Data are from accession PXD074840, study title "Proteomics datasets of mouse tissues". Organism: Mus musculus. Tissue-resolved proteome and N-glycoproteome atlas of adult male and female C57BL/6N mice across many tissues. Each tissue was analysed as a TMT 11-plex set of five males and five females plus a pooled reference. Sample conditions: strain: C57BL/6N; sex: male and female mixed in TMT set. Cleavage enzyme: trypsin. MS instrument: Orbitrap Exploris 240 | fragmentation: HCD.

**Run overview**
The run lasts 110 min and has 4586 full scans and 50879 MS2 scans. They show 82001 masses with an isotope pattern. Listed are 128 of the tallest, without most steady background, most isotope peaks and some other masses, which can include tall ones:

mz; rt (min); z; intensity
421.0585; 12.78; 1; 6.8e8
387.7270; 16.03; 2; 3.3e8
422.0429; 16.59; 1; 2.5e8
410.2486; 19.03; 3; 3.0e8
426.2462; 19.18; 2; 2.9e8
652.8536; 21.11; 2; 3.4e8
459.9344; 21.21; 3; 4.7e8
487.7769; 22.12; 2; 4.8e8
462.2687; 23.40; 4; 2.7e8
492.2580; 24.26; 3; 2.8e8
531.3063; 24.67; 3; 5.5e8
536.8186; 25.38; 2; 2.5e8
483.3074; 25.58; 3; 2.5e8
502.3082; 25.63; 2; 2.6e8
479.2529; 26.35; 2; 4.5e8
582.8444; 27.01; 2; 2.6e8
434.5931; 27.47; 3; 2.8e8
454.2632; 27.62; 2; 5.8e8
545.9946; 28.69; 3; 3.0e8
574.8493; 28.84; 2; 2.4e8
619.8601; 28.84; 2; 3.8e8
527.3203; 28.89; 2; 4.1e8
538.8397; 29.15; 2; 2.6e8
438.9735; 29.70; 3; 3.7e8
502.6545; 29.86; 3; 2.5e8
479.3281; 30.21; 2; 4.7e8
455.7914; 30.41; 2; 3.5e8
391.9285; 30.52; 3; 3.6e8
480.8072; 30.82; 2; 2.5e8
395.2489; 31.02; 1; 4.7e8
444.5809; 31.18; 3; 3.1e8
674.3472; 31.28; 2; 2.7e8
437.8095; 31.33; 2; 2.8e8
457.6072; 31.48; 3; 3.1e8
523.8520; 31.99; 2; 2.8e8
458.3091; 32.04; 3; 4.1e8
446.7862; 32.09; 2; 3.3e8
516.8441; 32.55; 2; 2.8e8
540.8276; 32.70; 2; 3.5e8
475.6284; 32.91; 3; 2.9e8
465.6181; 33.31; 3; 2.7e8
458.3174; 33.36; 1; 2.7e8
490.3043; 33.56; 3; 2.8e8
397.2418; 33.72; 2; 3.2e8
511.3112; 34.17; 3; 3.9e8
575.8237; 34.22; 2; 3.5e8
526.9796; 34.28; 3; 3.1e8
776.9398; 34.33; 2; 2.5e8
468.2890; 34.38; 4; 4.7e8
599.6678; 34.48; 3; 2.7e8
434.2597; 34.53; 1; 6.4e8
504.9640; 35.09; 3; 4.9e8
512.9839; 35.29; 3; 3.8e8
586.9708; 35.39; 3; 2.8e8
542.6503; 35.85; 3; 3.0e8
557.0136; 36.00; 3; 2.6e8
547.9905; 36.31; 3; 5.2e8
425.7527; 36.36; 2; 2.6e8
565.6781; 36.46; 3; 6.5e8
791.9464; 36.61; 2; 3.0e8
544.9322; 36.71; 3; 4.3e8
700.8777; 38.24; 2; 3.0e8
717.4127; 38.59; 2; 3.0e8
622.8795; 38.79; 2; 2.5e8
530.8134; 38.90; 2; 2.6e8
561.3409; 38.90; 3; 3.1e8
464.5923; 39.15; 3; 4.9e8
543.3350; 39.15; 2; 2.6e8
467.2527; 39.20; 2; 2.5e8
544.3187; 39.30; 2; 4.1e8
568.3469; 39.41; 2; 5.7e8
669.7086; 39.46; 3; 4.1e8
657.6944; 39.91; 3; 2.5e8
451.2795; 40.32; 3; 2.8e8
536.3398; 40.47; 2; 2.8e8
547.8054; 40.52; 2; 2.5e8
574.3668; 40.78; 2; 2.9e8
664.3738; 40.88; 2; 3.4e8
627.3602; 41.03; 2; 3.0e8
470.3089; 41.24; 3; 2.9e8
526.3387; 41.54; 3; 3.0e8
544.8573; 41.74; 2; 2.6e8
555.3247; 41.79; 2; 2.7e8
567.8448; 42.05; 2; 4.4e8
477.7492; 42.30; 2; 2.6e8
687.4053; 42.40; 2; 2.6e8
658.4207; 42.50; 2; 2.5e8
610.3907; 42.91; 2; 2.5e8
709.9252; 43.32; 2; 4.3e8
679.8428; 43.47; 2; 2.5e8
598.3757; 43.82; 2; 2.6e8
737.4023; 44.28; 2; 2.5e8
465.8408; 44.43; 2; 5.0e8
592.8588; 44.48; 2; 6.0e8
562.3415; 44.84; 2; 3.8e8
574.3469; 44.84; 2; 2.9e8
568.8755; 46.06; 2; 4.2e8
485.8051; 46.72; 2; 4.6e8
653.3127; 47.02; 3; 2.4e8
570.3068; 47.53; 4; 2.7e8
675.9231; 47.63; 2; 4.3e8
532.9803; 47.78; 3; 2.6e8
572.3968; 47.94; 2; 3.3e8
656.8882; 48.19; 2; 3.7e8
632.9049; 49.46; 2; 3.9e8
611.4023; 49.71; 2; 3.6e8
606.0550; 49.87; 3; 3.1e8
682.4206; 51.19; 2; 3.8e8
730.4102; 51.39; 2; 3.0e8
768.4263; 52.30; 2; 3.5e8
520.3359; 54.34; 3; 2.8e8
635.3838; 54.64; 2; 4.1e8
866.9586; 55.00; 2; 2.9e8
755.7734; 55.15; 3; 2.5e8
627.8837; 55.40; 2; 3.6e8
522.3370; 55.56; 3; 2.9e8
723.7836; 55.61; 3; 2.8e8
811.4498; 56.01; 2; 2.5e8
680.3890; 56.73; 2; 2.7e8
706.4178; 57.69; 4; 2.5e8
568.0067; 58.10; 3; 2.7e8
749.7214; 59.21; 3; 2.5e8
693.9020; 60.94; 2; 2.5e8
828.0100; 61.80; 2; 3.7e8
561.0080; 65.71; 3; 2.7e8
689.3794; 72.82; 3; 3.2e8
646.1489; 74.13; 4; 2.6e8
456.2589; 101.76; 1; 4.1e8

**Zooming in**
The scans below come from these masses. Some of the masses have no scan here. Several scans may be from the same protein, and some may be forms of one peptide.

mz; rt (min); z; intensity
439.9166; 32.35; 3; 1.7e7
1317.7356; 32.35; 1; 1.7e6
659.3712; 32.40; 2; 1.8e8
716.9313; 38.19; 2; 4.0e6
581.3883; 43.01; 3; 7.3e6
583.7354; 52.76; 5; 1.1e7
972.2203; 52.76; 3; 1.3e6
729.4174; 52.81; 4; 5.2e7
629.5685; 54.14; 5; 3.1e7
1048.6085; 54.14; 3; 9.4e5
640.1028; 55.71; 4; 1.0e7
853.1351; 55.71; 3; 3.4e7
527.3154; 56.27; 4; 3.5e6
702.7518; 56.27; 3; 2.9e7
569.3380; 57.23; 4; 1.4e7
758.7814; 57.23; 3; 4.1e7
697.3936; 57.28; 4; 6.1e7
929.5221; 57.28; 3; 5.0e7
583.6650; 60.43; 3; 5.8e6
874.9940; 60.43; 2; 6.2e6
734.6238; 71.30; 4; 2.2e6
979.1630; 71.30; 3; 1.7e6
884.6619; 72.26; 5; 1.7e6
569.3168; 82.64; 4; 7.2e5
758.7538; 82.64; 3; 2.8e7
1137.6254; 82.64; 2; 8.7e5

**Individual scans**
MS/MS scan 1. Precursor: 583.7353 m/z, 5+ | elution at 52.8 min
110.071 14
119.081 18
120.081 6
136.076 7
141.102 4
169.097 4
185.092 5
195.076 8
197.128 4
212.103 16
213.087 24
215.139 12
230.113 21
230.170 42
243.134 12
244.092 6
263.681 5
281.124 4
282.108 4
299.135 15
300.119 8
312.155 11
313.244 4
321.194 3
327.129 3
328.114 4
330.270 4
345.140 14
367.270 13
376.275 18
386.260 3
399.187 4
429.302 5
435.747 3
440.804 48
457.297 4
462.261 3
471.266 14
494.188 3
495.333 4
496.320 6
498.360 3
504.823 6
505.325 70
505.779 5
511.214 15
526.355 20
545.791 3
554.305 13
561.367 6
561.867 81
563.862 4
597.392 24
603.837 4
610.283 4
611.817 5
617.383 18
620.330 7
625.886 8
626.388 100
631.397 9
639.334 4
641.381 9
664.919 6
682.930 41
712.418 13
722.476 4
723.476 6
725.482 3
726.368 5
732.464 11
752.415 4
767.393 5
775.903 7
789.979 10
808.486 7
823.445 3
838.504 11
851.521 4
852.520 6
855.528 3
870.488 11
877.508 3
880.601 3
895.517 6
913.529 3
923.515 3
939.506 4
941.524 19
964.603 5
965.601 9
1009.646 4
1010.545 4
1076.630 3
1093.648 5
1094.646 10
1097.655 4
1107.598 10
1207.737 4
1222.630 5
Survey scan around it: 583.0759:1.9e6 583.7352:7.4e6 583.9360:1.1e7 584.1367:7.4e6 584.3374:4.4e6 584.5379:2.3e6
Explained peaks: 376.275: y1+ +K(+229.16), 367.270: y2++ +K(+229.16), 880.601: y3+ +F, 440.804: y3++, 1009.646: y4+ +E, 505.325: y4++, 561.867: y5++ +I, 626.388: y6++ +E, 682.930: y7++ +L, 732.464: y8++ +V, 789.979: y9++ +D, 838.504: y10++ +P, 230.113: b2+ +TQ, 345.140: b3+ +D, 870.488: b6+ +PAK(+229.16), 435.747: b6++, 941.524: b7+ +A, 471.266: b7++, 620.330: b10++ +PNS, 726.368: b12++ +PD, 775.903: b13++ +V, 496.320: y4-H2O++, 617.383: y6-H2O++, 212.103: b2-H2O+, 213.087: b2-NH3+, 327.129: b3-H2O+, 328.114: b3-NH3+, 923.515: b7-H2O+, 462.261: b7-H2O++, 1222.630: b10-NH3+, 611.817: b10-NH3++, 767.393: b13-NH3++, 823.445: b14-H2O++, 913.529: a7+, 141.102: internal-PA-CO, 169.097: internal-PA, 185.092: internal-SP, 215.139: internal-LE-CO, 243.134: internal-LE, 244.092: internal-QD, 281.124: internal-PNS-H2O, 282.108: internal-SPD-H2O, 299.135: internal-PNS, 300.119: internal-SPD, 312.155: internal-PDV, 399.187: internal-SPDV, 429.302: internal-AK(+229.16), 511.214: internal-PNSPD, 526.355: internal-PAK(+229.16), 597.392: internal-PAK(+229.16)A, 610.283: internal-PNSPDV, 641.381: internal-DPAK(+229.16), 808.486: internal-PAK(+229.16)APN, 120.081: Imm-F, 230.170: intact tag
Assignment: TQDPAK(+229.16)APNSPDVLEIEFK(+229.16)K(+229.16) - 0.99
Protein: Argininosuccinate synthase (Ass1, P16460)

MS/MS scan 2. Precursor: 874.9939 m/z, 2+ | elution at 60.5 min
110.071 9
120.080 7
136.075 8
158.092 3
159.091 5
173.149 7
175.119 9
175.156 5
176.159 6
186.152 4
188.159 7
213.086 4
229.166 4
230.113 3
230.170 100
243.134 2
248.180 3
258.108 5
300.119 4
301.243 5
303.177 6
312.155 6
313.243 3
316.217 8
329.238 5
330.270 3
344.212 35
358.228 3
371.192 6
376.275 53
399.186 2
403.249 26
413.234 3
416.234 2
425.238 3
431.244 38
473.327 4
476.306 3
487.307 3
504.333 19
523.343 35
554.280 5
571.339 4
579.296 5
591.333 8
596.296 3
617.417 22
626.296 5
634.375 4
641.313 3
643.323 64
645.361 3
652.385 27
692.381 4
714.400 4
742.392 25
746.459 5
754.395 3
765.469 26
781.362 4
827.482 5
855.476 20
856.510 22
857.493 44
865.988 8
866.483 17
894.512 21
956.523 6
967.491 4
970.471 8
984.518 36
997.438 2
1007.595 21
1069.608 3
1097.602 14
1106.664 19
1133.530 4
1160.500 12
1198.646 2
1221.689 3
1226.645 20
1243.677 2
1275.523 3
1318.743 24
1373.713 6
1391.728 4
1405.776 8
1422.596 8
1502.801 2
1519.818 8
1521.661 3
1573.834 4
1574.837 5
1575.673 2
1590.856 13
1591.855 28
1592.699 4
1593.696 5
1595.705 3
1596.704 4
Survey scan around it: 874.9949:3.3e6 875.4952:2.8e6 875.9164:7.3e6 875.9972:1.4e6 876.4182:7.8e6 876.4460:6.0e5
Explained peaks: 376.275: y1+ +K(+229.16), 523.343: y2+ +F, 652.385: y3+ +E, 765.469: y4+ +I, 894.512: y5+ +E, 1007.595: y6+ +L, 1106.664: y7+ +V, 1221.689: y8+ +D, 1318.743: y9+ +P, 1405.776: y10+ +S, 344.212: b1+ +(+229.16)-N, 431.244: b2+ +S, 643.323: b4+ +PD, 742.392: b5+ +V, 855.476: b6+ +L, 984.518: b7+ +E, 1097.602: b8+ +I, 1226.645: b9+ +E, 1373.713: b10+ +F, 634.375: y3-H2O+, 413.234: b2-H2O+, 626.296: b4-NH3+, 967.491: b7-NH3+, 316.217: a1+, 403.249: a2+, 714.400: a5+, 827.482: a6+, 956.523: a7+, 1069.608: a8+, 1198.646: a9+, 865.988: p-H2O++, 866.483: p-NH3++, 213.086: internal-PD, 243.134: internal-LE, 300.119: internal-SPD, 312.155: internal-PDV, 399.186: internal-SPDV, 425.238: internal-PDVL, 554.280: internal-PDVLE, 120.080: Imm-F, 230.170: intact tag
Assignment: (+229.16)-NSPDVLEIEFK(+229.16) - 0.99
Protein: Argininosuccinate synthase (Ass1, P16460)

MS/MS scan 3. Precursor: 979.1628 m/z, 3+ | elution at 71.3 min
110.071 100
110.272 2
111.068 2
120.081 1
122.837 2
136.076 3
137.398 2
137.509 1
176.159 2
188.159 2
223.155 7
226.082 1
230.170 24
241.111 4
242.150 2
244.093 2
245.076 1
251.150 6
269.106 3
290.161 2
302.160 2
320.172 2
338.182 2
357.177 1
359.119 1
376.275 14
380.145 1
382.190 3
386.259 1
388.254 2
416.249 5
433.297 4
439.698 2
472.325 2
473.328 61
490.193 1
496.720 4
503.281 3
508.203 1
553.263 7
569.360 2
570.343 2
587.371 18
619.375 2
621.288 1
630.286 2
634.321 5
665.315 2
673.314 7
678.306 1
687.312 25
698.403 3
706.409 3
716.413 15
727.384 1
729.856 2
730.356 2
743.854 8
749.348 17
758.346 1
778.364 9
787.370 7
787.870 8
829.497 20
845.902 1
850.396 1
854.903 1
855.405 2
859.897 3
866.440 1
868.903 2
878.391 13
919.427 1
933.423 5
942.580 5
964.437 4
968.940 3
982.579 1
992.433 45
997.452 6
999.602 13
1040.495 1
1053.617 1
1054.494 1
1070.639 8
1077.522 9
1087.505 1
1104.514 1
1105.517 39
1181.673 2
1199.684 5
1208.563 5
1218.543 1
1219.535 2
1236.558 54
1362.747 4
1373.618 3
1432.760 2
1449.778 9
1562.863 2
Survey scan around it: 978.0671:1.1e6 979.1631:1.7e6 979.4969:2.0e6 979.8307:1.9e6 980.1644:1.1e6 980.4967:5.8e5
Explained peaks: 376.275: y1+ +K(+229.16), 473.328: y2+ +P, 587.371: y3+ +N, 716.413: y4+ +E, 829.497: y5+ +L, 942.580: y6+ +I, 999.602: y7+ +G, 1070.639: y8+ +A, 1199.684: y9+ +E, 1362.747: y10+ +Y, 1449.778: y11+ +S, 1562.863: y12+ +I, 416.249: b1+ +(+229.16)-W, 503.281: b2+ +S, 634.321: b3+ +M, 749.348: b4+ +D, 878.391: b5+ +E, 992.433: b6+ +N, 1105.517: b7+ +L, 1236.558: b8+ +M, 1373.618: b9+ +H, 687.312: b9++, 743.854: b10++ +I, 787.370: b11++ +S, 868.903: b12++ +Y, 933.423: b13++ +E, 968.940: b14++ +A, 997.452: b15++ +G, 569.360: y3-H2O+, 570.343: y3-NH3+, 698.403: y4-H2O+, 982.579: y7-NH3+, 1053.617: y8-NH3+, 1181.673: y9-H2O+, 1432.760: y11-NH3+, 1087.505: b7-H2O+, 1218.543: b8-H2O+, 1219.535: b8-NH3+, 678.306: b9-H2O++, 778.364: b11-H2O++, 859.897: b12-H2O++, 388.254: a1+, 850.396: a5+, 964.437: a6+, 1077.522: a7+, 1208.563: a8+, 223.155: internal-HI-CO, 226.082: internal-EN-H2O, 241.111: internal-MH-CO, 242.150: internal-AGI, 244.093: internal-EN, 245.076: internal-DE, 251.150: internal-HI, 269.106: internal-MH, 320.172: internal-HIS-H2O, 338.182: internal-HIS, 357.177: internal-ENL, 359.119: internal-DEN, 380.145: internal-SYE, 382.190: internal-LMH, 110.071: Imm-H, 136.076: Imm-Y, 230.170: intact tag, 787.870: b11++ isotope
Assignment: (+229.16)-WSMDENLMHISYEAGILENPK(+229.16) - 0.99
Protein: Argininosuccinate synthase (Ass1, P16460)

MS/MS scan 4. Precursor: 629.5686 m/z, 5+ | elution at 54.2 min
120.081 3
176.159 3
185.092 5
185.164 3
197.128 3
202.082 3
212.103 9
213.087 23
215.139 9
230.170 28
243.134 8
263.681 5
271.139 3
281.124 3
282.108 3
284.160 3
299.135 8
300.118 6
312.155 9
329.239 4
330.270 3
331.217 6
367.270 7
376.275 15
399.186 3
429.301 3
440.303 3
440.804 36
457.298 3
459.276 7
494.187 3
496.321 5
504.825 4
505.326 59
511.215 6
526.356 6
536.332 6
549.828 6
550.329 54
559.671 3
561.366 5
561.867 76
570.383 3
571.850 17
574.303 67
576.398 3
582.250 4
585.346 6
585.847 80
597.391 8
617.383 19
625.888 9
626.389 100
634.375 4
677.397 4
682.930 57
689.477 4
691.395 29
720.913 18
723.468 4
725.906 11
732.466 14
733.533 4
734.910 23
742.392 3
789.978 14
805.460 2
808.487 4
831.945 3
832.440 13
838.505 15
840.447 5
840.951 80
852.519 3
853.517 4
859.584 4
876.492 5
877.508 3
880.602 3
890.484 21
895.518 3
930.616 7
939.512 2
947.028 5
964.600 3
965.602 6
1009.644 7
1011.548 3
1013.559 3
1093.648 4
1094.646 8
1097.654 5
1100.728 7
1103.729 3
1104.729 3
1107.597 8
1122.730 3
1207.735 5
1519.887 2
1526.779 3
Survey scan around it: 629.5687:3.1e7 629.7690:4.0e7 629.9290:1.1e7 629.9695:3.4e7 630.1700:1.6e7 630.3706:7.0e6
Against scan 1, this peptide measures about 229.17 Da heavier. Shared peaks include that scan's y4+, y4++, y5++, y6++, y7++, y8++, y9++ and y10++. Moved by the same mass, divided by the ion's charge: scan 1's b2+ to 459.276, b3+ to 574.303, b6++ to 550.329, b7++ to 585.847, b10++ to 734.910.
Explained peaks: 376.275: y1+ +K(+229.16), 733.533: y2+ +K(+229.16), 367.270: y2++, 880.602: y3+ +F, 440.804: y3++, 1009.644: y4+ +E, 505.326: y4++, 1122.730: y5+ +I, 561.867: y5++, 626.389: y6++ +E, 682.930: y7++ +L, 732.466: y8++ +V, 789.978: y9++ +D, 838.505: y10++ +P, 331.217: b1+ +(+229.16)-T, 459.276: b2+ +Q, 574.303: b3+ +D, 742.392: b5+ +PA, 550.329: b6++ +K(+229.16), 585.847: b7++ +A, 634.375: b8++ +P, 691.395: b9++ +N, 734.910: b10++ +S, 840.951: b12++ +PD, 890.484: b13++ +V, 947.028: b14++ +L, 1011.548: b15++ +E, 496.321: y4-H2O++, 617.383: y6-H2O++, 725.906: b10-H2O++, 831.945: b12-H2O++, 832.440: b12-NH3++, 185.092: internal-SP, 202.082: internal-NS, 212.103: internal-PN, 213.087: internal-DP, 215.139: internal-LE-CO, 243.134: internal-LE, 281.124: internal-PNS-H2O, 282.108: internal-SPD-H2O, 299.135: internal-PNS, 300.118: internal-SPD, 312.155: internal-PDV, 399.186: internal-SPDV, 429.301: internal-AK(+229.16), 511.215: internal-PNSPD, 526.356: internal-PAK(+229.16), 597.391: internal-PAK(+229.16)A, 808.487: internal-PAK(+229.16)APN, 120.081: Imm-F, 230.170: intact tag
Assignment: (+229.16)-TQDPAK(+229.16)APNSPDVLEIEFK(+229.16)K(+229.16) - 0.99
Protein: Argininosuccinate synthase (Ass1, P16460)
Likely interfering peptide: (+229.16)-VAGILTVK(+229.16) [z=2] - 457.298: b3+, 570.383: b4+, 689.477: y4+, 859.584: y6+, 930.616: y7+

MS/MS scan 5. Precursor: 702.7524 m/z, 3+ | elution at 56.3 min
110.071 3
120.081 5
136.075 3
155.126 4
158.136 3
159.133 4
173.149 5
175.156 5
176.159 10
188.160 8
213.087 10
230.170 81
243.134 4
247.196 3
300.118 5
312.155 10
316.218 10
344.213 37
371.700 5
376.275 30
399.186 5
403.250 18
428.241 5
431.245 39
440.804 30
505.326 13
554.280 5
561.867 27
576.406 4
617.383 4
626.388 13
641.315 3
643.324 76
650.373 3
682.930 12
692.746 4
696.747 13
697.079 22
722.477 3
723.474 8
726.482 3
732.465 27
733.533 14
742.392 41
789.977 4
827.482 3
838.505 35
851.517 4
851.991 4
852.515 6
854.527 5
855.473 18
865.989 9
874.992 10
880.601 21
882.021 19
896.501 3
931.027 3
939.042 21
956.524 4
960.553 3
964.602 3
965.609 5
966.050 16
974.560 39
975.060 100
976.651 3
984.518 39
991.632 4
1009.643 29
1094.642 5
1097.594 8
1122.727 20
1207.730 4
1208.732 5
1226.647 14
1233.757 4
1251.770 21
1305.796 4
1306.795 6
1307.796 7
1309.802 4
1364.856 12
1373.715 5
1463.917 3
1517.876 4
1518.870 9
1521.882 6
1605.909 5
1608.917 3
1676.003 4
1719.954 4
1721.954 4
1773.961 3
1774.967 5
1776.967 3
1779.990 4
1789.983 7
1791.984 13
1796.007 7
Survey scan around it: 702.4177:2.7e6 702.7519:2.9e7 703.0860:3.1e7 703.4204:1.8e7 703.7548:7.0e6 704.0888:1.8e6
Against scan 2, the neutral mass is about 357.26 Da heavier. Shared peaks include scan 2's b4+, b5+, b6+, b7+, b8+, b9+, b10+ and y1+. Shifted by that mass: scan 2's y2+ to 880.601 (y3+ here), y3+ to 1009.643 (y4+ here), y4+ to 1122.727 (y5+ here), y5+ to 1251.770 (y6+ here), y6+ to 1364.856 (y7+ here).
Explained peaks: 376.275: y1+ +K(+229.16), 733.533: y2+ +K(+229.16), 880.601: y3+ +F, 440.804: y3++, 1009.643: y4+ +E, 505.326: y4++, 1122.727: y5+ +I, 561.867: y5++, 1251.770: y6+ +E, 626.388: y6++, 1364.856: y7+ +L, 682.930: y7++, 1463.917: y8+ +V, 732.465: y8++, 789.977: y9++ +D, 1676.003: y10+ +P, 838.505: y10++, 882.021: y11++ +S, 344.213: b1+ +(+229.16)-N, 431.245: b2+ +S, 643.324: b4+ +PD, 742.392: b5+ +V, 855.473: b6+ +L, 984.518: b7+ +E, 1097.594: b8+ +I, 1226.647: b9+ +E, 1373.715: b10+ +F, 865.989: b11++ +K(+229.16), 991.632: y4-H2O+, 1233.757: y6-H2O+, 617.383: y6-H2O++, 316.218: a1+, 403.250: a2+, 827.482: a6+, 956.524: a7+, 696.747: p-H2O+++, 697.079: p-NH3+++, 213.087: internal-PD, 243.134: internal-LE, 300.118: internal-SPD, 312.155: internal-PDV, 399.186: internal-SPDV, 554.280: internal-PDVLE, 120.081: Imm-F, 230.170: intact tag
Assignment: (+229.16)-NSPDVLEIEFK(+229.16)K(+229.16) - 0.99
Protein: Argininosuccinate synthase (Ass1, P16460)

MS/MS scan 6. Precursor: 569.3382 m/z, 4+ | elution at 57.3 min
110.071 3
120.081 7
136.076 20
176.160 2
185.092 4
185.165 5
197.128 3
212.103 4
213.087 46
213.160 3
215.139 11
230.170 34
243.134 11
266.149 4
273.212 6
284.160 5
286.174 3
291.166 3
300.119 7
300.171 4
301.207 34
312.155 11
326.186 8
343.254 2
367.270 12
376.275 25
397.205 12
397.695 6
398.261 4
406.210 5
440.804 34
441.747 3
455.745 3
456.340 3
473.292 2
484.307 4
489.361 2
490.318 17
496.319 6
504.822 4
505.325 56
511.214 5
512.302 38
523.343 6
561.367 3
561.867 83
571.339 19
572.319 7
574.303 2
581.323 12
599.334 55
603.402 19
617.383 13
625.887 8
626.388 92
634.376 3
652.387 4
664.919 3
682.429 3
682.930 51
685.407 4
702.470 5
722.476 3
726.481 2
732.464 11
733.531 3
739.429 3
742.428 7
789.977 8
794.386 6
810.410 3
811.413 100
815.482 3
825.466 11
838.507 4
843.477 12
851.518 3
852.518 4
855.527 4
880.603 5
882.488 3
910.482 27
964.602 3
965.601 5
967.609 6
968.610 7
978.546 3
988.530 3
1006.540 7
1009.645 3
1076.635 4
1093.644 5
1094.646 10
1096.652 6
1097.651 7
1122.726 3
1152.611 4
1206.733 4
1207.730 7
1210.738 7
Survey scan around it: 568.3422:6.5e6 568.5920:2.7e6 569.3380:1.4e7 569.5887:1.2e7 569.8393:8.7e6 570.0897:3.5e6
Compared with scan 5, this peptide measures about 168.09 Da heavier. The peaks in common include scan 5's y4++, y5+, y5++, y6++, y7++, y8++, y9++ and y10++. Shifted by that mass: scan 5's b1+ to 512.302 (b3+ here), b2+ to 599.334 (b4+ here), b4+ to 811.413 (b6+ here), b5+ to 910.482 (b7+ here), b7+ to 1152.611 (b9+ here).
Explained peaks: 376.275: y1+ +K(+229.16), 733.531: y2+ +K(+229.16), 367.270: y2++, 880.603: y3+ +F, 440.804: y3++, 1009.645: y4+ +E, 505.325: y4++, 1122.726: y5+ +I, 561.867: y5++, 626.388: y6++ +E, 682.930: y7++ +L, 732.464: y8++ +V, 789.977: y9++ +D, 838.507: y10++ +P, 301.207: b1+ +(+229.16)-A, 398.261: b2+ +P, 512.302: b3+ +N, 599.334: b4+ +S, 811.413: b6+ +PD, 910.482: b7+ +V, 1152.611: b9+ +LE, 496.319: y4-H2O++, 617.383: y6-H2O++, 581.323: b4-H2O+, 794.386: b6-NH3+, 1006.540: b8-NH3+, 273.212: a1+, 484.307: a3+, 571.339: a4+, 882.488: a7+, 185.092: internal-SP, 185.165: internal-VL-CO, 212.103: internal-PN, 213.087: internal-PD, 213.160: internal-VL, 215.139: internal-LE-CO, 243.134: internal-LE, 300.119: internal-SPD, 312.155: internal-PDV, 511.214: internal-PNSPD, 634.376: internal-EFK(+229.16), 120.081: Imm-F, 230.170: intact tag
Assignment: (+229.16)-APNSPDVLEIEFK(+229.16)K(+229.16) - 0.99
Protein: Argininosuccinate synthase (Ass1, P16460)

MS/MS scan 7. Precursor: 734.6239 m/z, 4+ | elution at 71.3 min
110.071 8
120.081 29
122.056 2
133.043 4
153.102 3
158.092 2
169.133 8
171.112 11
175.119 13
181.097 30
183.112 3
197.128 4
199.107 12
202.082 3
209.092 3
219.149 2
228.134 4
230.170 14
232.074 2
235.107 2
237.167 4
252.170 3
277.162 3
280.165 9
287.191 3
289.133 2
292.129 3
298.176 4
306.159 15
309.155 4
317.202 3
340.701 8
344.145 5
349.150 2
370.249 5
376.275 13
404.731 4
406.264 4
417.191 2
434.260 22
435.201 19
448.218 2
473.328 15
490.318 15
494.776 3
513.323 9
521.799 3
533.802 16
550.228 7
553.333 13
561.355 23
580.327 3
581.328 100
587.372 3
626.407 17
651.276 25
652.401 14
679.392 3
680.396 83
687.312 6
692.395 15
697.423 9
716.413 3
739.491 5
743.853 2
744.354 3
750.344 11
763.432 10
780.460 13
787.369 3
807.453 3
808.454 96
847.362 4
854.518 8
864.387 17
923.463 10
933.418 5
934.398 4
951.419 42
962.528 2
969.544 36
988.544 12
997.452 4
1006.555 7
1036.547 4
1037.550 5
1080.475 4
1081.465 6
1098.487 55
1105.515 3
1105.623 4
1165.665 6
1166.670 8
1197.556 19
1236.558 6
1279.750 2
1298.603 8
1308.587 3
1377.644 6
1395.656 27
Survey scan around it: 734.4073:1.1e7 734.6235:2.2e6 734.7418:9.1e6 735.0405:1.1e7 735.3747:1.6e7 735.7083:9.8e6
The same neutral mass as scan 3, at another charge and at about the same time. Recurring here: scan 3's b10++, b11++, b13++, b15++, y1+, y2+, y3+ and y4+.
Explained peaks: 376.275: y1+ +K(+229.16), 473.328: y2+ +P, 237.167: y2++, 587.372: y3+ +N, 716.413: y4+ +E, 1105.515: b7+, 1236.558: b8+ +M, 687.312: b9++ +H, 743.853: b10++ +I, 787.369: b11++ +S, 933.418: b13++ +YE, 997.452: b15++ +AG, 110.071: Imm-H, 230.170: intact tag, 744.354: b10++ isotope
Assignment: (+229.16)-WSMDENLMHISYEAGILENPK(+229.16) - 0.90
Protein: Argininosuccinate synthase (Ass1, P16460)

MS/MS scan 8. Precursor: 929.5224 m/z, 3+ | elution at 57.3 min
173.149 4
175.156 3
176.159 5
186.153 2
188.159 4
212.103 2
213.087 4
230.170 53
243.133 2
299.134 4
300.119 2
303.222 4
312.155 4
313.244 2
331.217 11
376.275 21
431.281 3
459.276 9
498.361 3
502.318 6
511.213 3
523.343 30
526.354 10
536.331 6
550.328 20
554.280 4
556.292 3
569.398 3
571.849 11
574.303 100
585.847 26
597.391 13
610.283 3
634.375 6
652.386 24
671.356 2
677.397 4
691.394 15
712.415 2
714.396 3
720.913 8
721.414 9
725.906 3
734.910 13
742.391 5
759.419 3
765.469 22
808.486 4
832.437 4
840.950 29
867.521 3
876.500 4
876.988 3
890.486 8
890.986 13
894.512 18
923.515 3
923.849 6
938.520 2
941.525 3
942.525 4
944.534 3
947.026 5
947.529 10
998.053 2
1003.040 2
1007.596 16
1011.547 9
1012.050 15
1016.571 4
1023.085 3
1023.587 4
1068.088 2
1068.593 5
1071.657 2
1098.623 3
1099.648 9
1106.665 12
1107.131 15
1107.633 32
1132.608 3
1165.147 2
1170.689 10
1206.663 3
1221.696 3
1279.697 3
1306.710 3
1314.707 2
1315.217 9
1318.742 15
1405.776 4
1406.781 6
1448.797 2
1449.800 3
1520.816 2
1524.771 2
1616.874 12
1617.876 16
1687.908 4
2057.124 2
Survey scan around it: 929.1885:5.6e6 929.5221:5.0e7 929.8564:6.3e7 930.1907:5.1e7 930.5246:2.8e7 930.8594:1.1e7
Relative to scan 4, this peptide measures about 357.26 Da lighter. Recurring here: that scan's b8++, b9++, b10++, b12++, b13++, b14++, b15++ and y1+. Shifted by that mass: that scan's y3+ to 523.343 (y2+ here), y4+ to 652.386 (y3+ here), y5+ to 765.469 (y4+ here).
Explained peaks: 376.275: y1+ +K(+229.16), 523.343: y2+ +F, 652.386: y3+ +E, 765.469: y4+ +I, 894.512: y5+ +E, 1007.596: y6+ +L, 1106.665: y7+ +V, 1221.696: y8+ +D, 1318.742: y9+ +P, 1405.776: y10+ +S, 1616.874: y12+ +PN, 1687.908: y13+ +A, 1023.085: y14++ +K(+229.16), 1107.131: y16++ +PA, 331.217: b1+ +(+229.16)-T, 459.276: b2+ +Q, 574.303: b3+ +D, 671.356: b4+ +P, 742.391: b5+ +A, 1099.648: b6+ +K(+229.16), 550.328: b6++, 1170.689: b7+ +A, 585.847: b7++, 634.375: b8++ +P, 691.394: b9++ +N, 734.910: b10++ +S, 840.950: b12++ +PD, 890.486: b13++ +V, 947.026: b14++ +L, 1011.547: b15++ +E, 1068.088: b16++ +I, 1132.608: b17++ +E, 876.500: y5-H2O+, 1098.623: y16-NH3++, 556.292: b3-H2O+, 725.906: b10-H2O++, 832.437: b12-NH3++, 938.520: b14-NH3++, 1003.040: b15-NH3++, 303.222: a1+, 431.281: a2+, 714.396: a5+, 1071.657: a6+, 923.515: p-H2O+++, 923.849: p-NH3+++, 212.103: internal-PN, 213.087: internal-DP, 243.133: internal-LE, 299.134: internal-PNS, 300.119: internal-SPD, 312.155: internal-PDV, 511.213: internal-PNSPD, 526.354: internal-PAK(+229.16), 554.280: internal-PDVLE, 597.391: internal-PAK(+229.16)A, 610.283: internal-PNSPDV, 808.486: internal-PAK(+229.16)APN, 230.170: intact tag, 890.986: b13++ isotope, 947.529: b14++ isotope, 1012.050: b15++ isotope, 1023.587: y14++ isotope, 1068.593: b16++ isotope, 1107.633: y16++ isotope, 1406.781: y10+ isotope, 1617.876: y12+ isotope
Assignment: (+229.16)-TQDPAK(+229.16)APNSPDVLEIEFK(+229.16) - 0.99
Protein: Argininosuccinate synthase (Ass1, P16460)

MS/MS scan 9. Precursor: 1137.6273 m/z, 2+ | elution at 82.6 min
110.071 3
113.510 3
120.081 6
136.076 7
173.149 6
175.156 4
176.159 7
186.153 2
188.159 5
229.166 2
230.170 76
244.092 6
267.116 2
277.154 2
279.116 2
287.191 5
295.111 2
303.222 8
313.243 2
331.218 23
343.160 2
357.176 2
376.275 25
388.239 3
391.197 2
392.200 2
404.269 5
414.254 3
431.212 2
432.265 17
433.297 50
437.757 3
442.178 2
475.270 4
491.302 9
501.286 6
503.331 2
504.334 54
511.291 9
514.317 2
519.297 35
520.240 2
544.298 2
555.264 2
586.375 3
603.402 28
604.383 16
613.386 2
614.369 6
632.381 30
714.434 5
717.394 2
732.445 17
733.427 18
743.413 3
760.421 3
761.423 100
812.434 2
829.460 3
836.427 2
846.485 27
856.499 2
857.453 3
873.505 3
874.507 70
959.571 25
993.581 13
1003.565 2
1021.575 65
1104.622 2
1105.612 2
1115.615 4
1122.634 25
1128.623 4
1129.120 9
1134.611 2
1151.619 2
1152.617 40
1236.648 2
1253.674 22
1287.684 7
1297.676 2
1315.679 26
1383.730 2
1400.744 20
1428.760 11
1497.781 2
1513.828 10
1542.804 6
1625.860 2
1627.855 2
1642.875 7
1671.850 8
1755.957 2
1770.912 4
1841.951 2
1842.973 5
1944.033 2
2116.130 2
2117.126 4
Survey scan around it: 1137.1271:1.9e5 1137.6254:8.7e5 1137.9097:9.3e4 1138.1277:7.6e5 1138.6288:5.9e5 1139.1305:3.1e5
Explained peaks: 376.275: y1+ +K(+229.16), 433.297: y2+ +G, 504.334: y3+ +A, 603.402: y4+ +V, 732.445: y5+ +E, 846.485: y6+ +N, 959.571: y7+ +L, 1122.634: y8+ +Y, 1253.674: y9+ +M, 1400.744: y10+ +F, 1513.828: y11+ +L, 1642.875: y12+ +E, 1755.957: y13+ +L, 1842.973: y14+ +S, 1944.033: y15+ +T, 331.218: b1+ +(+229.16)-T, 432.265: b2+ +T, 519.297: b3+ +S, 632.381: b4+ +L, 761.423: b5+ +E, 874.507: b6+ +L, 1021.575: b7+ +F, 1152.617: b8+ +M, 1315.679: b9+ +Y, 1428.760: b10+ +L, 1542.804: b11+ +N, 1671.850: b12+ +E, 1770.912: b13+ +V, 1841.951: b14+ +A, 586.375: y4-NH3+, 714.434: y5-H2O+, 829.460: y6-NH3+, 1104.622: y8-H2O+, 1105.612: y8-NH3+, 1236.648: y9-NH3+, 414.254: b2-H2O+, 501.286: b3-H2O+, 614.369: b4-H2O+, 743.413: b5-H2O+, 856.499: b6-H2O+, 1003.565: b7-H2O+, 1134.611: b8-H2O+, 1297.676: b9-H2O+, 303.222: a1+, 404.269: a2+, 491.302: a3+, 604.383: a4+, 733.427: a5+, 993.581: a7+, 1287.684: a9+, 1128.623: p-H2O++, 1129.120: p-NH3++, 244.092: internal-NE, 267.116: internal-MY-CO, 277.154: internal-YL, 279.116: internal-FM, 295.111: internal-MY, 343.160: internal-NEV, 357.176: internal-LNE, 391.197: internal-YLN, 392.200: internal-LFM, 431.212: internal-TSLE, 442.178: internal-FMY, 520.240: internal-YLNE, 555.264: internal-LFMY, 120.081: Imm-F, 136.076: Imm-Y, 230.170: intact tag
Assignment: (+229.16)-TTSLELFMYLNEVAGK(+229.16) - 0.99
Protein: Argininosuccinate synthase (Ass1, P16460)

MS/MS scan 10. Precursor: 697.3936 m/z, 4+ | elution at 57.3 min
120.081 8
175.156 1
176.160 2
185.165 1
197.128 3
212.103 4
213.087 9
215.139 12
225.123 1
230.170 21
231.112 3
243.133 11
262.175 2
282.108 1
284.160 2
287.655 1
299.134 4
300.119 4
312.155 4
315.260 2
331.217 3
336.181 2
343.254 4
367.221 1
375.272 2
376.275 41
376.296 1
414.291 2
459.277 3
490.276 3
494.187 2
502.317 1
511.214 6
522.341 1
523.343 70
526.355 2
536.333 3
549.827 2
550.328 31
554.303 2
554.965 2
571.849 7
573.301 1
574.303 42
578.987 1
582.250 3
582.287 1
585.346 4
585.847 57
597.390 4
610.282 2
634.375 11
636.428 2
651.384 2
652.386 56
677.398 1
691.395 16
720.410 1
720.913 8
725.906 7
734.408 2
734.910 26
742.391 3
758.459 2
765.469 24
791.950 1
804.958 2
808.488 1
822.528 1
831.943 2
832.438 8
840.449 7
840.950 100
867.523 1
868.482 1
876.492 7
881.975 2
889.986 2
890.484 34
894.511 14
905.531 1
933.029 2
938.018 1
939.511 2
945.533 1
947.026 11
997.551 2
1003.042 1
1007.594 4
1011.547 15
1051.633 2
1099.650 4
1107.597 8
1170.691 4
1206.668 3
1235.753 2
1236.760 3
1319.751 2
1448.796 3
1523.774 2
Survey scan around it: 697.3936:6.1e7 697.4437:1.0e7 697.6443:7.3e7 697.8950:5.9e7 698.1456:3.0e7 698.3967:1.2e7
The same neutral mass as scan 8, at another charge and at about the same time. The peaks in common include scan 8's b14++, b15++, y1+, y2+, y3+, y4+, y5+ and y6+.
Explained peaks: 376.275: y1+ +K(+229.16), 523.343: y2+ +F, 262.175: y2++, 652.386: y3+ +E, 765.469: y4+ +I, 894.511: y5+ +E, 1007.594: y6+ +L, 331.217: b1+ +(+229.16)-T, 459.277: b2+ +Q, 574.303: b3+ +D, 742.391: b5+ +PA, 1099.650: b6+ +K(+229.16), 550.328: b6++, 1170.691: b7+ +A, 585.847: b7++, 634.375: b8++ +P, 691.395: b9++ +N, 734.910: b10++ +S, 840.950: b12++ +PD, 890.484: b13++ +V, 947.026: b14++ +L, 1011.547: b15++ +E, 725.906: b10-H2O++, 831.943: b12-H2O++, 832.438: b12-NH3++, 881.975: b13-NH3++, 938.018: b14-H2O++, 1003.042: b15-NH3++, 212.103: internal-PN, 213.087: internal-DP, 215.139: internal-LE-CO, 225.123: internal-LE-H2O, 243.133: internal-LE, 282.108: internal-SPD-H2O, 299.134: internal-PNS, 300.119: internal-SPD, 312.155: internal-PDV, 511.214: internal-PNSPD, 526.355: internal-PAK(+229.16), 597.390: internal-PAK(+229.16)A, 610.282: internal-PNSPDV, 808.488: internal-PAK(+229.16)APN, 120.081: Imm-F, 230.170: intact tag
Assignment: (+229.16)-TQDPAK(+229.16)APNSPDVLEIEFK(+229.16) - 0.99
Protein: Argininosuccinate synthase (Ass1, P16460)
Likely interfering peptide: (+229.16)-LAGTSVFLK(+229.16) [z=2] - 414.291: b2+, 636.428: y3+, 758.459: b6+, 822.528: y5+, 905.531: b7+, 1051.633: y8+

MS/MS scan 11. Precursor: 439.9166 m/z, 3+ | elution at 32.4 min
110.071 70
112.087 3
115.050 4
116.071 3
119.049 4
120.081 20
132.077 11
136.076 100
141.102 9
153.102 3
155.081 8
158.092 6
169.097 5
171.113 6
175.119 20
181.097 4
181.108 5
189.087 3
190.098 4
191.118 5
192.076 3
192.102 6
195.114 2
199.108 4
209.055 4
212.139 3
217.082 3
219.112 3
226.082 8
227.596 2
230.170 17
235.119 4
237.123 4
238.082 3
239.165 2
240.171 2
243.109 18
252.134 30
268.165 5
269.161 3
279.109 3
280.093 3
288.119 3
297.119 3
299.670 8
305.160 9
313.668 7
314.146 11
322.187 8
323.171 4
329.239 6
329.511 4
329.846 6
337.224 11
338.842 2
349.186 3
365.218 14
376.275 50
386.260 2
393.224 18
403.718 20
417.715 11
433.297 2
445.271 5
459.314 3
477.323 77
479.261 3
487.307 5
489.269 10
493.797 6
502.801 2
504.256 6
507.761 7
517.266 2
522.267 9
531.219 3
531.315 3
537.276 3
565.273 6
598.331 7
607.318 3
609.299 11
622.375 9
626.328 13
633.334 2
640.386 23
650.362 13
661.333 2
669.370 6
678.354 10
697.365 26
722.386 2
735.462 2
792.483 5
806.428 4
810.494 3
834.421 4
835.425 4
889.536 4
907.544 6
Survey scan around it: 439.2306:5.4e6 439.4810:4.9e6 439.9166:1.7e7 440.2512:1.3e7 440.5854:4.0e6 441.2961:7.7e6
Explained peaks: 376.275: y1+ +K(+229.16), 477.323: y2+ +T, 239.165: y2++, 640.386: y3+ +Y, 810.494: y5+ +GL, 907.544: y6+ +P, 502.801: y7++ +P, 243.109: b2+ +NQ, 314.146: b3+ +A, 565.273: b6+ +PPG, 678.354: b7+ +L, 459.314: y2-H2O+, 622.375: y3-H2O+, 735.462: y4-H2O+, 792.483: y5-H2O+, 889.536: y6-H2O+, 445.271: y6-H2O++, 493.797: y7-H2O++, 226.082: b2-NH3+, 297.119: b3-NH3+, 661.333: b7-NH3+, 537.276: a6+, 650.362: a7+, 252.134: internal-PPG, 268.165: internal-PGL, 323.171: internal-APPG, 365.218: internal-PPGL, 136.076: Imm-Y, 230.170: intact tag
Assignment: NQAPPGLYTK(+229.16) - 0.99
Protein: Argininosuccinate synthase (Ass1, P16460)

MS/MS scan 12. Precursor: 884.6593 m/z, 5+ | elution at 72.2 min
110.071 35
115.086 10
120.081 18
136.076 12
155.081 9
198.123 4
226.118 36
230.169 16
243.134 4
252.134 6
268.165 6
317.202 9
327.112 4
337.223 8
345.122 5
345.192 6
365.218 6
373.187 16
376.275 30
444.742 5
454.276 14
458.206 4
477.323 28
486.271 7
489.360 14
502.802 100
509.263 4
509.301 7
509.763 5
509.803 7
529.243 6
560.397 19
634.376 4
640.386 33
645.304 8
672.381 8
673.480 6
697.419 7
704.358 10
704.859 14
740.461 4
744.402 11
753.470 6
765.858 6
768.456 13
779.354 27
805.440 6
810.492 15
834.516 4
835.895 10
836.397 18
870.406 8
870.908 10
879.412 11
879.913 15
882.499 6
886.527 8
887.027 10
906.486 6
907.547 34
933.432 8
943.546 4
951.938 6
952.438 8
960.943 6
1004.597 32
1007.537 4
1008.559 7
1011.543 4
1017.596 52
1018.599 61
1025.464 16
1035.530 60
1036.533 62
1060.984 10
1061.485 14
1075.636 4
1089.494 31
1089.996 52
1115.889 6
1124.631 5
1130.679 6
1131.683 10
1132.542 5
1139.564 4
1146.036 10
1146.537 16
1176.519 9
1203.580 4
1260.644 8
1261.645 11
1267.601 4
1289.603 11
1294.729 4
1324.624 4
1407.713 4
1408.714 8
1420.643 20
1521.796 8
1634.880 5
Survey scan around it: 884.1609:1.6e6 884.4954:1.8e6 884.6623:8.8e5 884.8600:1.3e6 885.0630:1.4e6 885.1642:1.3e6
Explained peaks: 376.275: y1+ +K(+229.16), 477.323: y2+ +T, 640.386: y3+ +Y, 753.470: y4+ +L, 810.492: y5+ +G, 907.547: y6+ +P, 454.276: y6++, 1004.597: y7+ +P, 502.802: y7++, 1075.636: y8+ +A, 886.527: y12++, 1008.559: y14++ +EN(+0.98), 317.202: b1+ +(+229.16)-S, 933.432: b6+, 1176.519: b8+ +EN, 1289.603: b9+ +L, 1420.643: b10+ +M, 779.354: b11++ +H, 835.895: b12++ +I, 879.412: b13++ +S, 960.943: b14++ +Y, 1025.464: b15++ +E, 1060.984: b16++ +A, 1089.494: b17++ +G, 1146.036: b18++ +I, 1324.624: b21++ +LEN(+0.98), 870.406: b13-H2O++, 951.938: b14-H2O++, 952.438: b14-NH3++, 155.081: internal-PG, 243.134: internal-LE, 252.134: internal-PPG, 268.165: internal-PGL, 365.218: internal-PPGL, 697.419: internal-PK(+229.16)NQ, 768.456: internal-PK(+229.16)NQA, 110.071: Imm-H, 136.076: Imm-Y, 230.169: intact tag, 836.397: b12++ isotope, 870.908: b13-H2O++ isotope, 879.913: b13++ isotope, 887.027: y12++ isotope, 1061.485: b16++ isotope, 1089.996: b17++ isotope, 1146.537: b18++ isotope
Assignment: (+229.16)-SPWSMDENLMHISYEAGILEN(+0.98)PK(+229.16)NQAPPGLYTK(+229.16) - 0.40; or (+229.16)-SPWSMDENLMHISYEAGILENPK(+229.16)NQAPPGLYTK(+229.16) selected as M+1 - 0.35; or (+229.16)-SPWSMDENLMHISYEAGILENPK(+229.16)N(+0.98)QAPPGLYTK(+229.16) - 0.05
Protein: Argininosuccinate synthase (Ass1, P16460), if the peptide is right

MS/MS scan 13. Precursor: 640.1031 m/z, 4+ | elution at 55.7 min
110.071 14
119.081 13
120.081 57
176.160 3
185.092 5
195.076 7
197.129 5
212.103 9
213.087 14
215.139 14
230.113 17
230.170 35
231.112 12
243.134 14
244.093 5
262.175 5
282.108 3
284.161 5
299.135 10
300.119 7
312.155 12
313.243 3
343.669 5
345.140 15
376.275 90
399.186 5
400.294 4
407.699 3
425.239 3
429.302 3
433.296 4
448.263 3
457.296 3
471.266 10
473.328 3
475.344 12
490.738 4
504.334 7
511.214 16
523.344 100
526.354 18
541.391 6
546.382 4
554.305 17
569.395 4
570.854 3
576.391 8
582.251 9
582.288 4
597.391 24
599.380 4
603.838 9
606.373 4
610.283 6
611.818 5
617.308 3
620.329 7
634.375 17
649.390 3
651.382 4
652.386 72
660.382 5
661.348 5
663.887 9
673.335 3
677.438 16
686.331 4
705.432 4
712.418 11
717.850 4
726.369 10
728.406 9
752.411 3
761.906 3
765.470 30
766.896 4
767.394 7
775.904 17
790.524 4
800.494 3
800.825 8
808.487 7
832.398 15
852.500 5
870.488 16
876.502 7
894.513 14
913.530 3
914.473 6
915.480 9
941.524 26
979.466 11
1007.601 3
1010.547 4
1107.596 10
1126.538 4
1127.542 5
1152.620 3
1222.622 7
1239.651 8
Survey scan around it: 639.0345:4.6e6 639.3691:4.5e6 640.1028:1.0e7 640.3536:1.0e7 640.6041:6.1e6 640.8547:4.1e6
Relative to scan 10, the neutral mass is about 229.16 Da lighter. Recurring here: that scan's y1+, y2+, y2++, y3+, y4+, y5+ and y6+. Moved by the same mass, divided by the ion's charge: that scan's b2+ to 230.113, b3+ to 345.140, b6+ to 870.488, b7+ to 941.524, b7++ to 471.266.
Explained peaks: 376.275: y1+ +K(+229.16), 523.344: y2+ +F, 262.175: y2++, 652.386: y3+ +E, 765.470: y4+ +I, 894.513: y5+ +E, 1007.601: y6+ +L, 230.113: b2+ +TQ, 345.140: b3+ +D, 870.488: b6+ +PAK(+229.16), 941.524: b7+ +A, 471.266: b7++, 1152.620: b9+ +PN, 1239.651: b10+ +S, 620.329: b10++, 726.369: b12++ +PD, 775.904: b13++ +V, 634.375: y3-H2O+, 876.502: y5-H2O+, 212.103: b2-H2O+, 213.087: b2-NH3+, 1222.622: b10-NH3+, 611.818: b10-NH3++, 717.850: b12-NH3++, 766.896: b13-H2O++, 767.394: b13-NH3++, 913.530: a7+, 185.092: internal-SP, 215.139: internal-LE-CO, 243.134: internal-LE, 244.093: internal-QD, 282.108: internal-SPD-H2O, 299.135: internal-PNS, 300.119: internal-SPD, 312.155: internal-PDV, 399.186: internal-SPDV, 425.239: internal-PDVL, 429.302: internal-AK(+229.16), 511.214: internal-PNSPD, 526.354: internal-PAK(+229.16), 597.391: internal-PAK(+229.16)A, 610.283: internal-PNSPDV, 808.487: internal-PAK(+229.16)APN, 120.081: Imm-F, 230.170: intact tag
Assignment: TQDPAK(+229.16)APNSPDVLEIEFK(+229.16) - 0.99
Protein: Argininosuccinate synthase (Ass1, P16460)

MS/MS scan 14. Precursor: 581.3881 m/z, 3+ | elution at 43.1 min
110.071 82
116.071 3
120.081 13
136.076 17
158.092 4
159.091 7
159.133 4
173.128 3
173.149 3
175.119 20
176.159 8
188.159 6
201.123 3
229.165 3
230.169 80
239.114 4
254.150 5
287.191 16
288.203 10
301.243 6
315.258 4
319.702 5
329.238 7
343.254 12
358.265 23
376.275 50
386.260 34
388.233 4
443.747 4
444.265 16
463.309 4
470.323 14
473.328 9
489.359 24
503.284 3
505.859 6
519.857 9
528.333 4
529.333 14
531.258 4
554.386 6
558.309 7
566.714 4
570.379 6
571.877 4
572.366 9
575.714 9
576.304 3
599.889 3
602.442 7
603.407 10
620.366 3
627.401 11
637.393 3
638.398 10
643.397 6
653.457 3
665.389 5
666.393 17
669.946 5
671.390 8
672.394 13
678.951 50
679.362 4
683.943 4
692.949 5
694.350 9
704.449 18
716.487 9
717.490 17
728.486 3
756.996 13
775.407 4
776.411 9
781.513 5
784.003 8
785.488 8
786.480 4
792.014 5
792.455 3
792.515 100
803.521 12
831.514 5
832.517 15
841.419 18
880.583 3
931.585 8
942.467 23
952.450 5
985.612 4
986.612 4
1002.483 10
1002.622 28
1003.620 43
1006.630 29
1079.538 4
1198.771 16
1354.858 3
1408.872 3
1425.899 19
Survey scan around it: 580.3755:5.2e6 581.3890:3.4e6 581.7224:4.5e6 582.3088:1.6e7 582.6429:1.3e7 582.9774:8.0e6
Explained peaks: 376.275: y1+ +K(+229.16), 489.359: y2+ +I, 603.407: y3+ +N, 704.449: y4+ +T, 803.521: y5+ +V, 678.951: y8++ +PVK(+229.16), 728.486: y9++ +V, 287.191: b1+ +(+229.16)-G, 386.260: b2+ +V, 470.323: b5++ +PVK(+229.16), 519.857: b6++ +V, 570.379: b7++ +T, 627.401: b8++ +N, 683.943: b9++ +I, 669.946: y8-H2O++, 358.265: a2+, 575.714: p-NH3+++, 554.386: internal-PVK(+229.16), 653.457: internal-VPVK(+229.16), 230.169: intact tag
Assignment: (+229.16)-GVPVK(+229.16)VTNIK(+229.16) - 0.99
Protein: Argininosuccinate synthase (Ass1, P16460)

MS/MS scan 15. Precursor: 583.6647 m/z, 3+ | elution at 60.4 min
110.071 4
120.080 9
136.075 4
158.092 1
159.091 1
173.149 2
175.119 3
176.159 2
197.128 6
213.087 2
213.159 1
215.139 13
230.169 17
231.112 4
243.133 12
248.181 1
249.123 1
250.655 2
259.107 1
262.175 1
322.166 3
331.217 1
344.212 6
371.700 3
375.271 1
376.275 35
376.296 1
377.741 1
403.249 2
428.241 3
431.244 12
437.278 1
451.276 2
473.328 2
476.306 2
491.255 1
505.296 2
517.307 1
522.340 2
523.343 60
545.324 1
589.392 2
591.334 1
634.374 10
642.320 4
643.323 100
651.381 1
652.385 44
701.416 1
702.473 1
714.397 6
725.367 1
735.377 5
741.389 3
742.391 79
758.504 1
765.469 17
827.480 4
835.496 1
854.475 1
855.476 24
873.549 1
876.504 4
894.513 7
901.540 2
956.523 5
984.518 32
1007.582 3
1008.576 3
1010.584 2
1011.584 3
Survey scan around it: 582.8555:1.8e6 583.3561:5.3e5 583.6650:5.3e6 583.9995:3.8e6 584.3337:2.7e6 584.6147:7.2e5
The same neutral mass as scan 2, at another charge and at about the same time. Shared peaks include scan 2's b5+, b6+, b7+, y1+, y2+, y3+, y4+ and y5+.
Explained peaks: 376.275: y1+ +K(+229.16), 523.343: y2+ +F, 262.175: y2++, 652.385: y3+ +E, 765.469: y4+ +I, 894.513: y5+ +E, 344.212: b1+ +(+229.16)-N, 431.244: b2+ +S, 643.323: b4+ +PD, 742.391: b5+ +V, 855.476: b6+ +L, 984.518: b7+ +E, 634.374: y3-H2O+, 876.504: y5-H2O+, 545.324: y7-NH3++, 725.367: b5-NH3+, 403.249: a2+, 714.397: a5+, 827.480: a6+, 956.523: a7+, 213.087: internal-PD, 213.159: internal-VL, 215.139: internal-LE-CO, 243.133: internal-LE, 120.080: Imm-F, 230.169: intact tag
Assignment: (+229.16)-NSPDVLEIEFK(+229.16) - 0.99
Protein: Argininosuccinate synthase (Ass1, P16460)

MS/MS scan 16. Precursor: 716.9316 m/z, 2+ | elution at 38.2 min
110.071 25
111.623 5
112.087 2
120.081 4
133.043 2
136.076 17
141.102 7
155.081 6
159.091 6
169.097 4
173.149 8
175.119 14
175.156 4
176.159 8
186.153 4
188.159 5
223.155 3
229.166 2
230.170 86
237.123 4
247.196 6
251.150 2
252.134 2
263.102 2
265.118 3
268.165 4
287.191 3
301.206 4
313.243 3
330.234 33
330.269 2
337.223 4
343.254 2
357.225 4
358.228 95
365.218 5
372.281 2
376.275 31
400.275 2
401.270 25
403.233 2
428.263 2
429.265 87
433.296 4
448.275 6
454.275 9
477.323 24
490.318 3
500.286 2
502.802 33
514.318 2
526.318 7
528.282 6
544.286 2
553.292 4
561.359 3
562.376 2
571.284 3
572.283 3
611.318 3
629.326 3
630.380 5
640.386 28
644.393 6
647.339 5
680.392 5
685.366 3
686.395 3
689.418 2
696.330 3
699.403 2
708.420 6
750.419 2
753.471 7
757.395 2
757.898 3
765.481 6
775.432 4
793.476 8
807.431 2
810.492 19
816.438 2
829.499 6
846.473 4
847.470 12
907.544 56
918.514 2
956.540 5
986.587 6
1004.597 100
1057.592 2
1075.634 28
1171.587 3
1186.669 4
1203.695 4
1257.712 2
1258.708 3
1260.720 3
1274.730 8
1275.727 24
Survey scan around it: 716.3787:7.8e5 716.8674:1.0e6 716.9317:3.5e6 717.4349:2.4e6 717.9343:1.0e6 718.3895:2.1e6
Compared with scan 11, the neutral mass is about 115.12 Da heavier. The peaks in common include scan 11's y1+, y2+, y3+, y5+, y6+ and y7++. Shifted by that mass: scan 11's b2+ to 358.228 (b1+ here), b3+ to 429.265 (b2+ here), b6+ to 680.392 (b5+ here), b7+ to 793.476 (b6+ here).
Explained peaks: 376.275: y1+ +K(+229.16), 477.323: y2+ +T, 640.386: y3+ +Y, 753.471: y4+ +L, 810.492: y5+ +G, 907.544: y6+ +P, 454.275: y6++, 1004.597: y7+ +P, 502.802: y7++, 1075.634: y8+ +A, 358.228: b1+ +(+229.16)-Q, 429.265: b2+ +A, 526.318: b3+ +P, 680.392: b5+ +PG, 793.476: b6+ +L, 956.540: b7+ +Y, 1057.592: b8+ +T, 986.587: y7-H2O+, 330.234: a1+, 401.270: a2+, 765.481: a6+, 708.420: p-NH3++, 141.102: internal-AP-CO, 155.081: internal-PG, 169.097: internal-AP, 237.123: internal-YT-CO, 252.134: internal-PPG, 265.118: internal-YT, 268.165: internal-PGL, 365.218: internal-PPGL, 528.282: internal-PPGLY, 629.326: internal-PPGLYT, 136.076: Imm-Y, 230.170: intact tag
Assignment: (+229.16)-QAPPGLYTK(+229.16) - 0.99
Protein: Argininosuccinate synthase (Ass1, P16460)

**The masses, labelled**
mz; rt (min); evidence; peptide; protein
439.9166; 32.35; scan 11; NQAPPGLYTK(+229.16); Ass1
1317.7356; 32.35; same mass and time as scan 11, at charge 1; NQAPPGLYTK(+229.16); Ass1
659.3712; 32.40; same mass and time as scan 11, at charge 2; NQAPPGLYTK(+229.16); Ass1
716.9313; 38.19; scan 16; (+229.16)-QAPPGLYTK(+229.16); Ass1
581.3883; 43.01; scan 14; (+229.16)-GVPVK(+229.16)VTNIK(+229.16); Ass1
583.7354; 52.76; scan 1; TQDPAK(+229.16)APNSPDVLEIEFK(+229.16)K(+229.16); Ass1
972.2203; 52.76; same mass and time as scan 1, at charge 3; TQDPAK(+229.16)APNSPDVLEIEFK(+229.16)K(+229.16); Ass1
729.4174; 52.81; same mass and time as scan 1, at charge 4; TQDPAK(+229.16)APNSPDVLEIEFK(+229.16)K(+229.16); Ass1
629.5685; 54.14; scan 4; (+229.16)-TQDPAK(+229.16)APNSPDVLEIEFK(+229.16)K(+229.16); Ass1
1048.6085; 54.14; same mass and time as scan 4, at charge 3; (+229.16)-TQDPAK(+229.16)APNSPDVLEIEFK(+229.16)K(+229.16); Ass1
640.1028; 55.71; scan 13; TQDPAK(+229.16)APNSPDVLEIEFK(+229.16); Ass1
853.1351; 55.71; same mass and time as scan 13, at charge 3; TQDPAK(+229.16)APNSPDVLEIEFK(+229.16); Ass1
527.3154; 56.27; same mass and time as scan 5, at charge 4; (+229.16)-NSPDVLEIEFK(+229.16)K(+229.16); Ass1
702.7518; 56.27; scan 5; (+229.16)-NSPDVLEIEFK(+229.16)K(+229.16); Ass1
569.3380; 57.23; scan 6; (+229.16)-APNSPDVLEIEFK(+229.16)K(+229.16); Ass1
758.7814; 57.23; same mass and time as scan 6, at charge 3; (+229.16)-APNSPDVLEIEFK(+229.16)K(+229.16); Ass1
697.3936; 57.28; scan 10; (+229.16)-TQDPAK(+229.16)APNSPDVLEIEFK(+229.16); Ass1
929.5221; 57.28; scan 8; (+229.16)-TQDPAK(+229.16)APNSPDVLEIEFK(+229.16); Ass1
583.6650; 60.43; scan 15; (+229.16)-NSPDVLEIEFK(+229.16); Ass1
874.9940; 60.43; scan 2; (+229.16)-NSPDVLEIEFK(+229.16); Ass1
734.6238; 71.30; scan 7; (+229.16)-WSMDENLMHISYEAGILENPK(+229.16); Ass1
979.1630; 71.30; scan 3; (+229.16)-WSMDENLMHISYEAGILENPK(+229.16); Ass1
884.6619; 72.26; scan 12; (+229.16)-SPWSMDENLMHISYEAGILEN(+0.98)PK(+229.16)NQAPPGLYTK(+229.16) (only a guess); Ass1, if the peptide is right
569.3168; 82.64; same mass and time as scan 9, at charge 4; (+229.16)-TTSLELFMYLNEVAGK(+229.16); Ass1
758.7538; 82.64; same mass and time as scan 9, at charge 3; (+229.16)-TTSLELFMYLNEVAGK(+229.16); Ass1
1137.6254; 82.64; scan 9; (+229.16)-TTSLELFMYLNEVAGK(+229.16); Ass1

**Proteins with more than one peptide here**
- Scans 1, 2, 3, 4, 5, 6, 7, 8, 9, 10, 11, 13, 14, 15 and 16: 10 peptides of Argininosuccinate synthase (Ass1, P16460). These scans cover residues 179-239 and 245-260 of its 412 residues. Scan 12 may belong here too.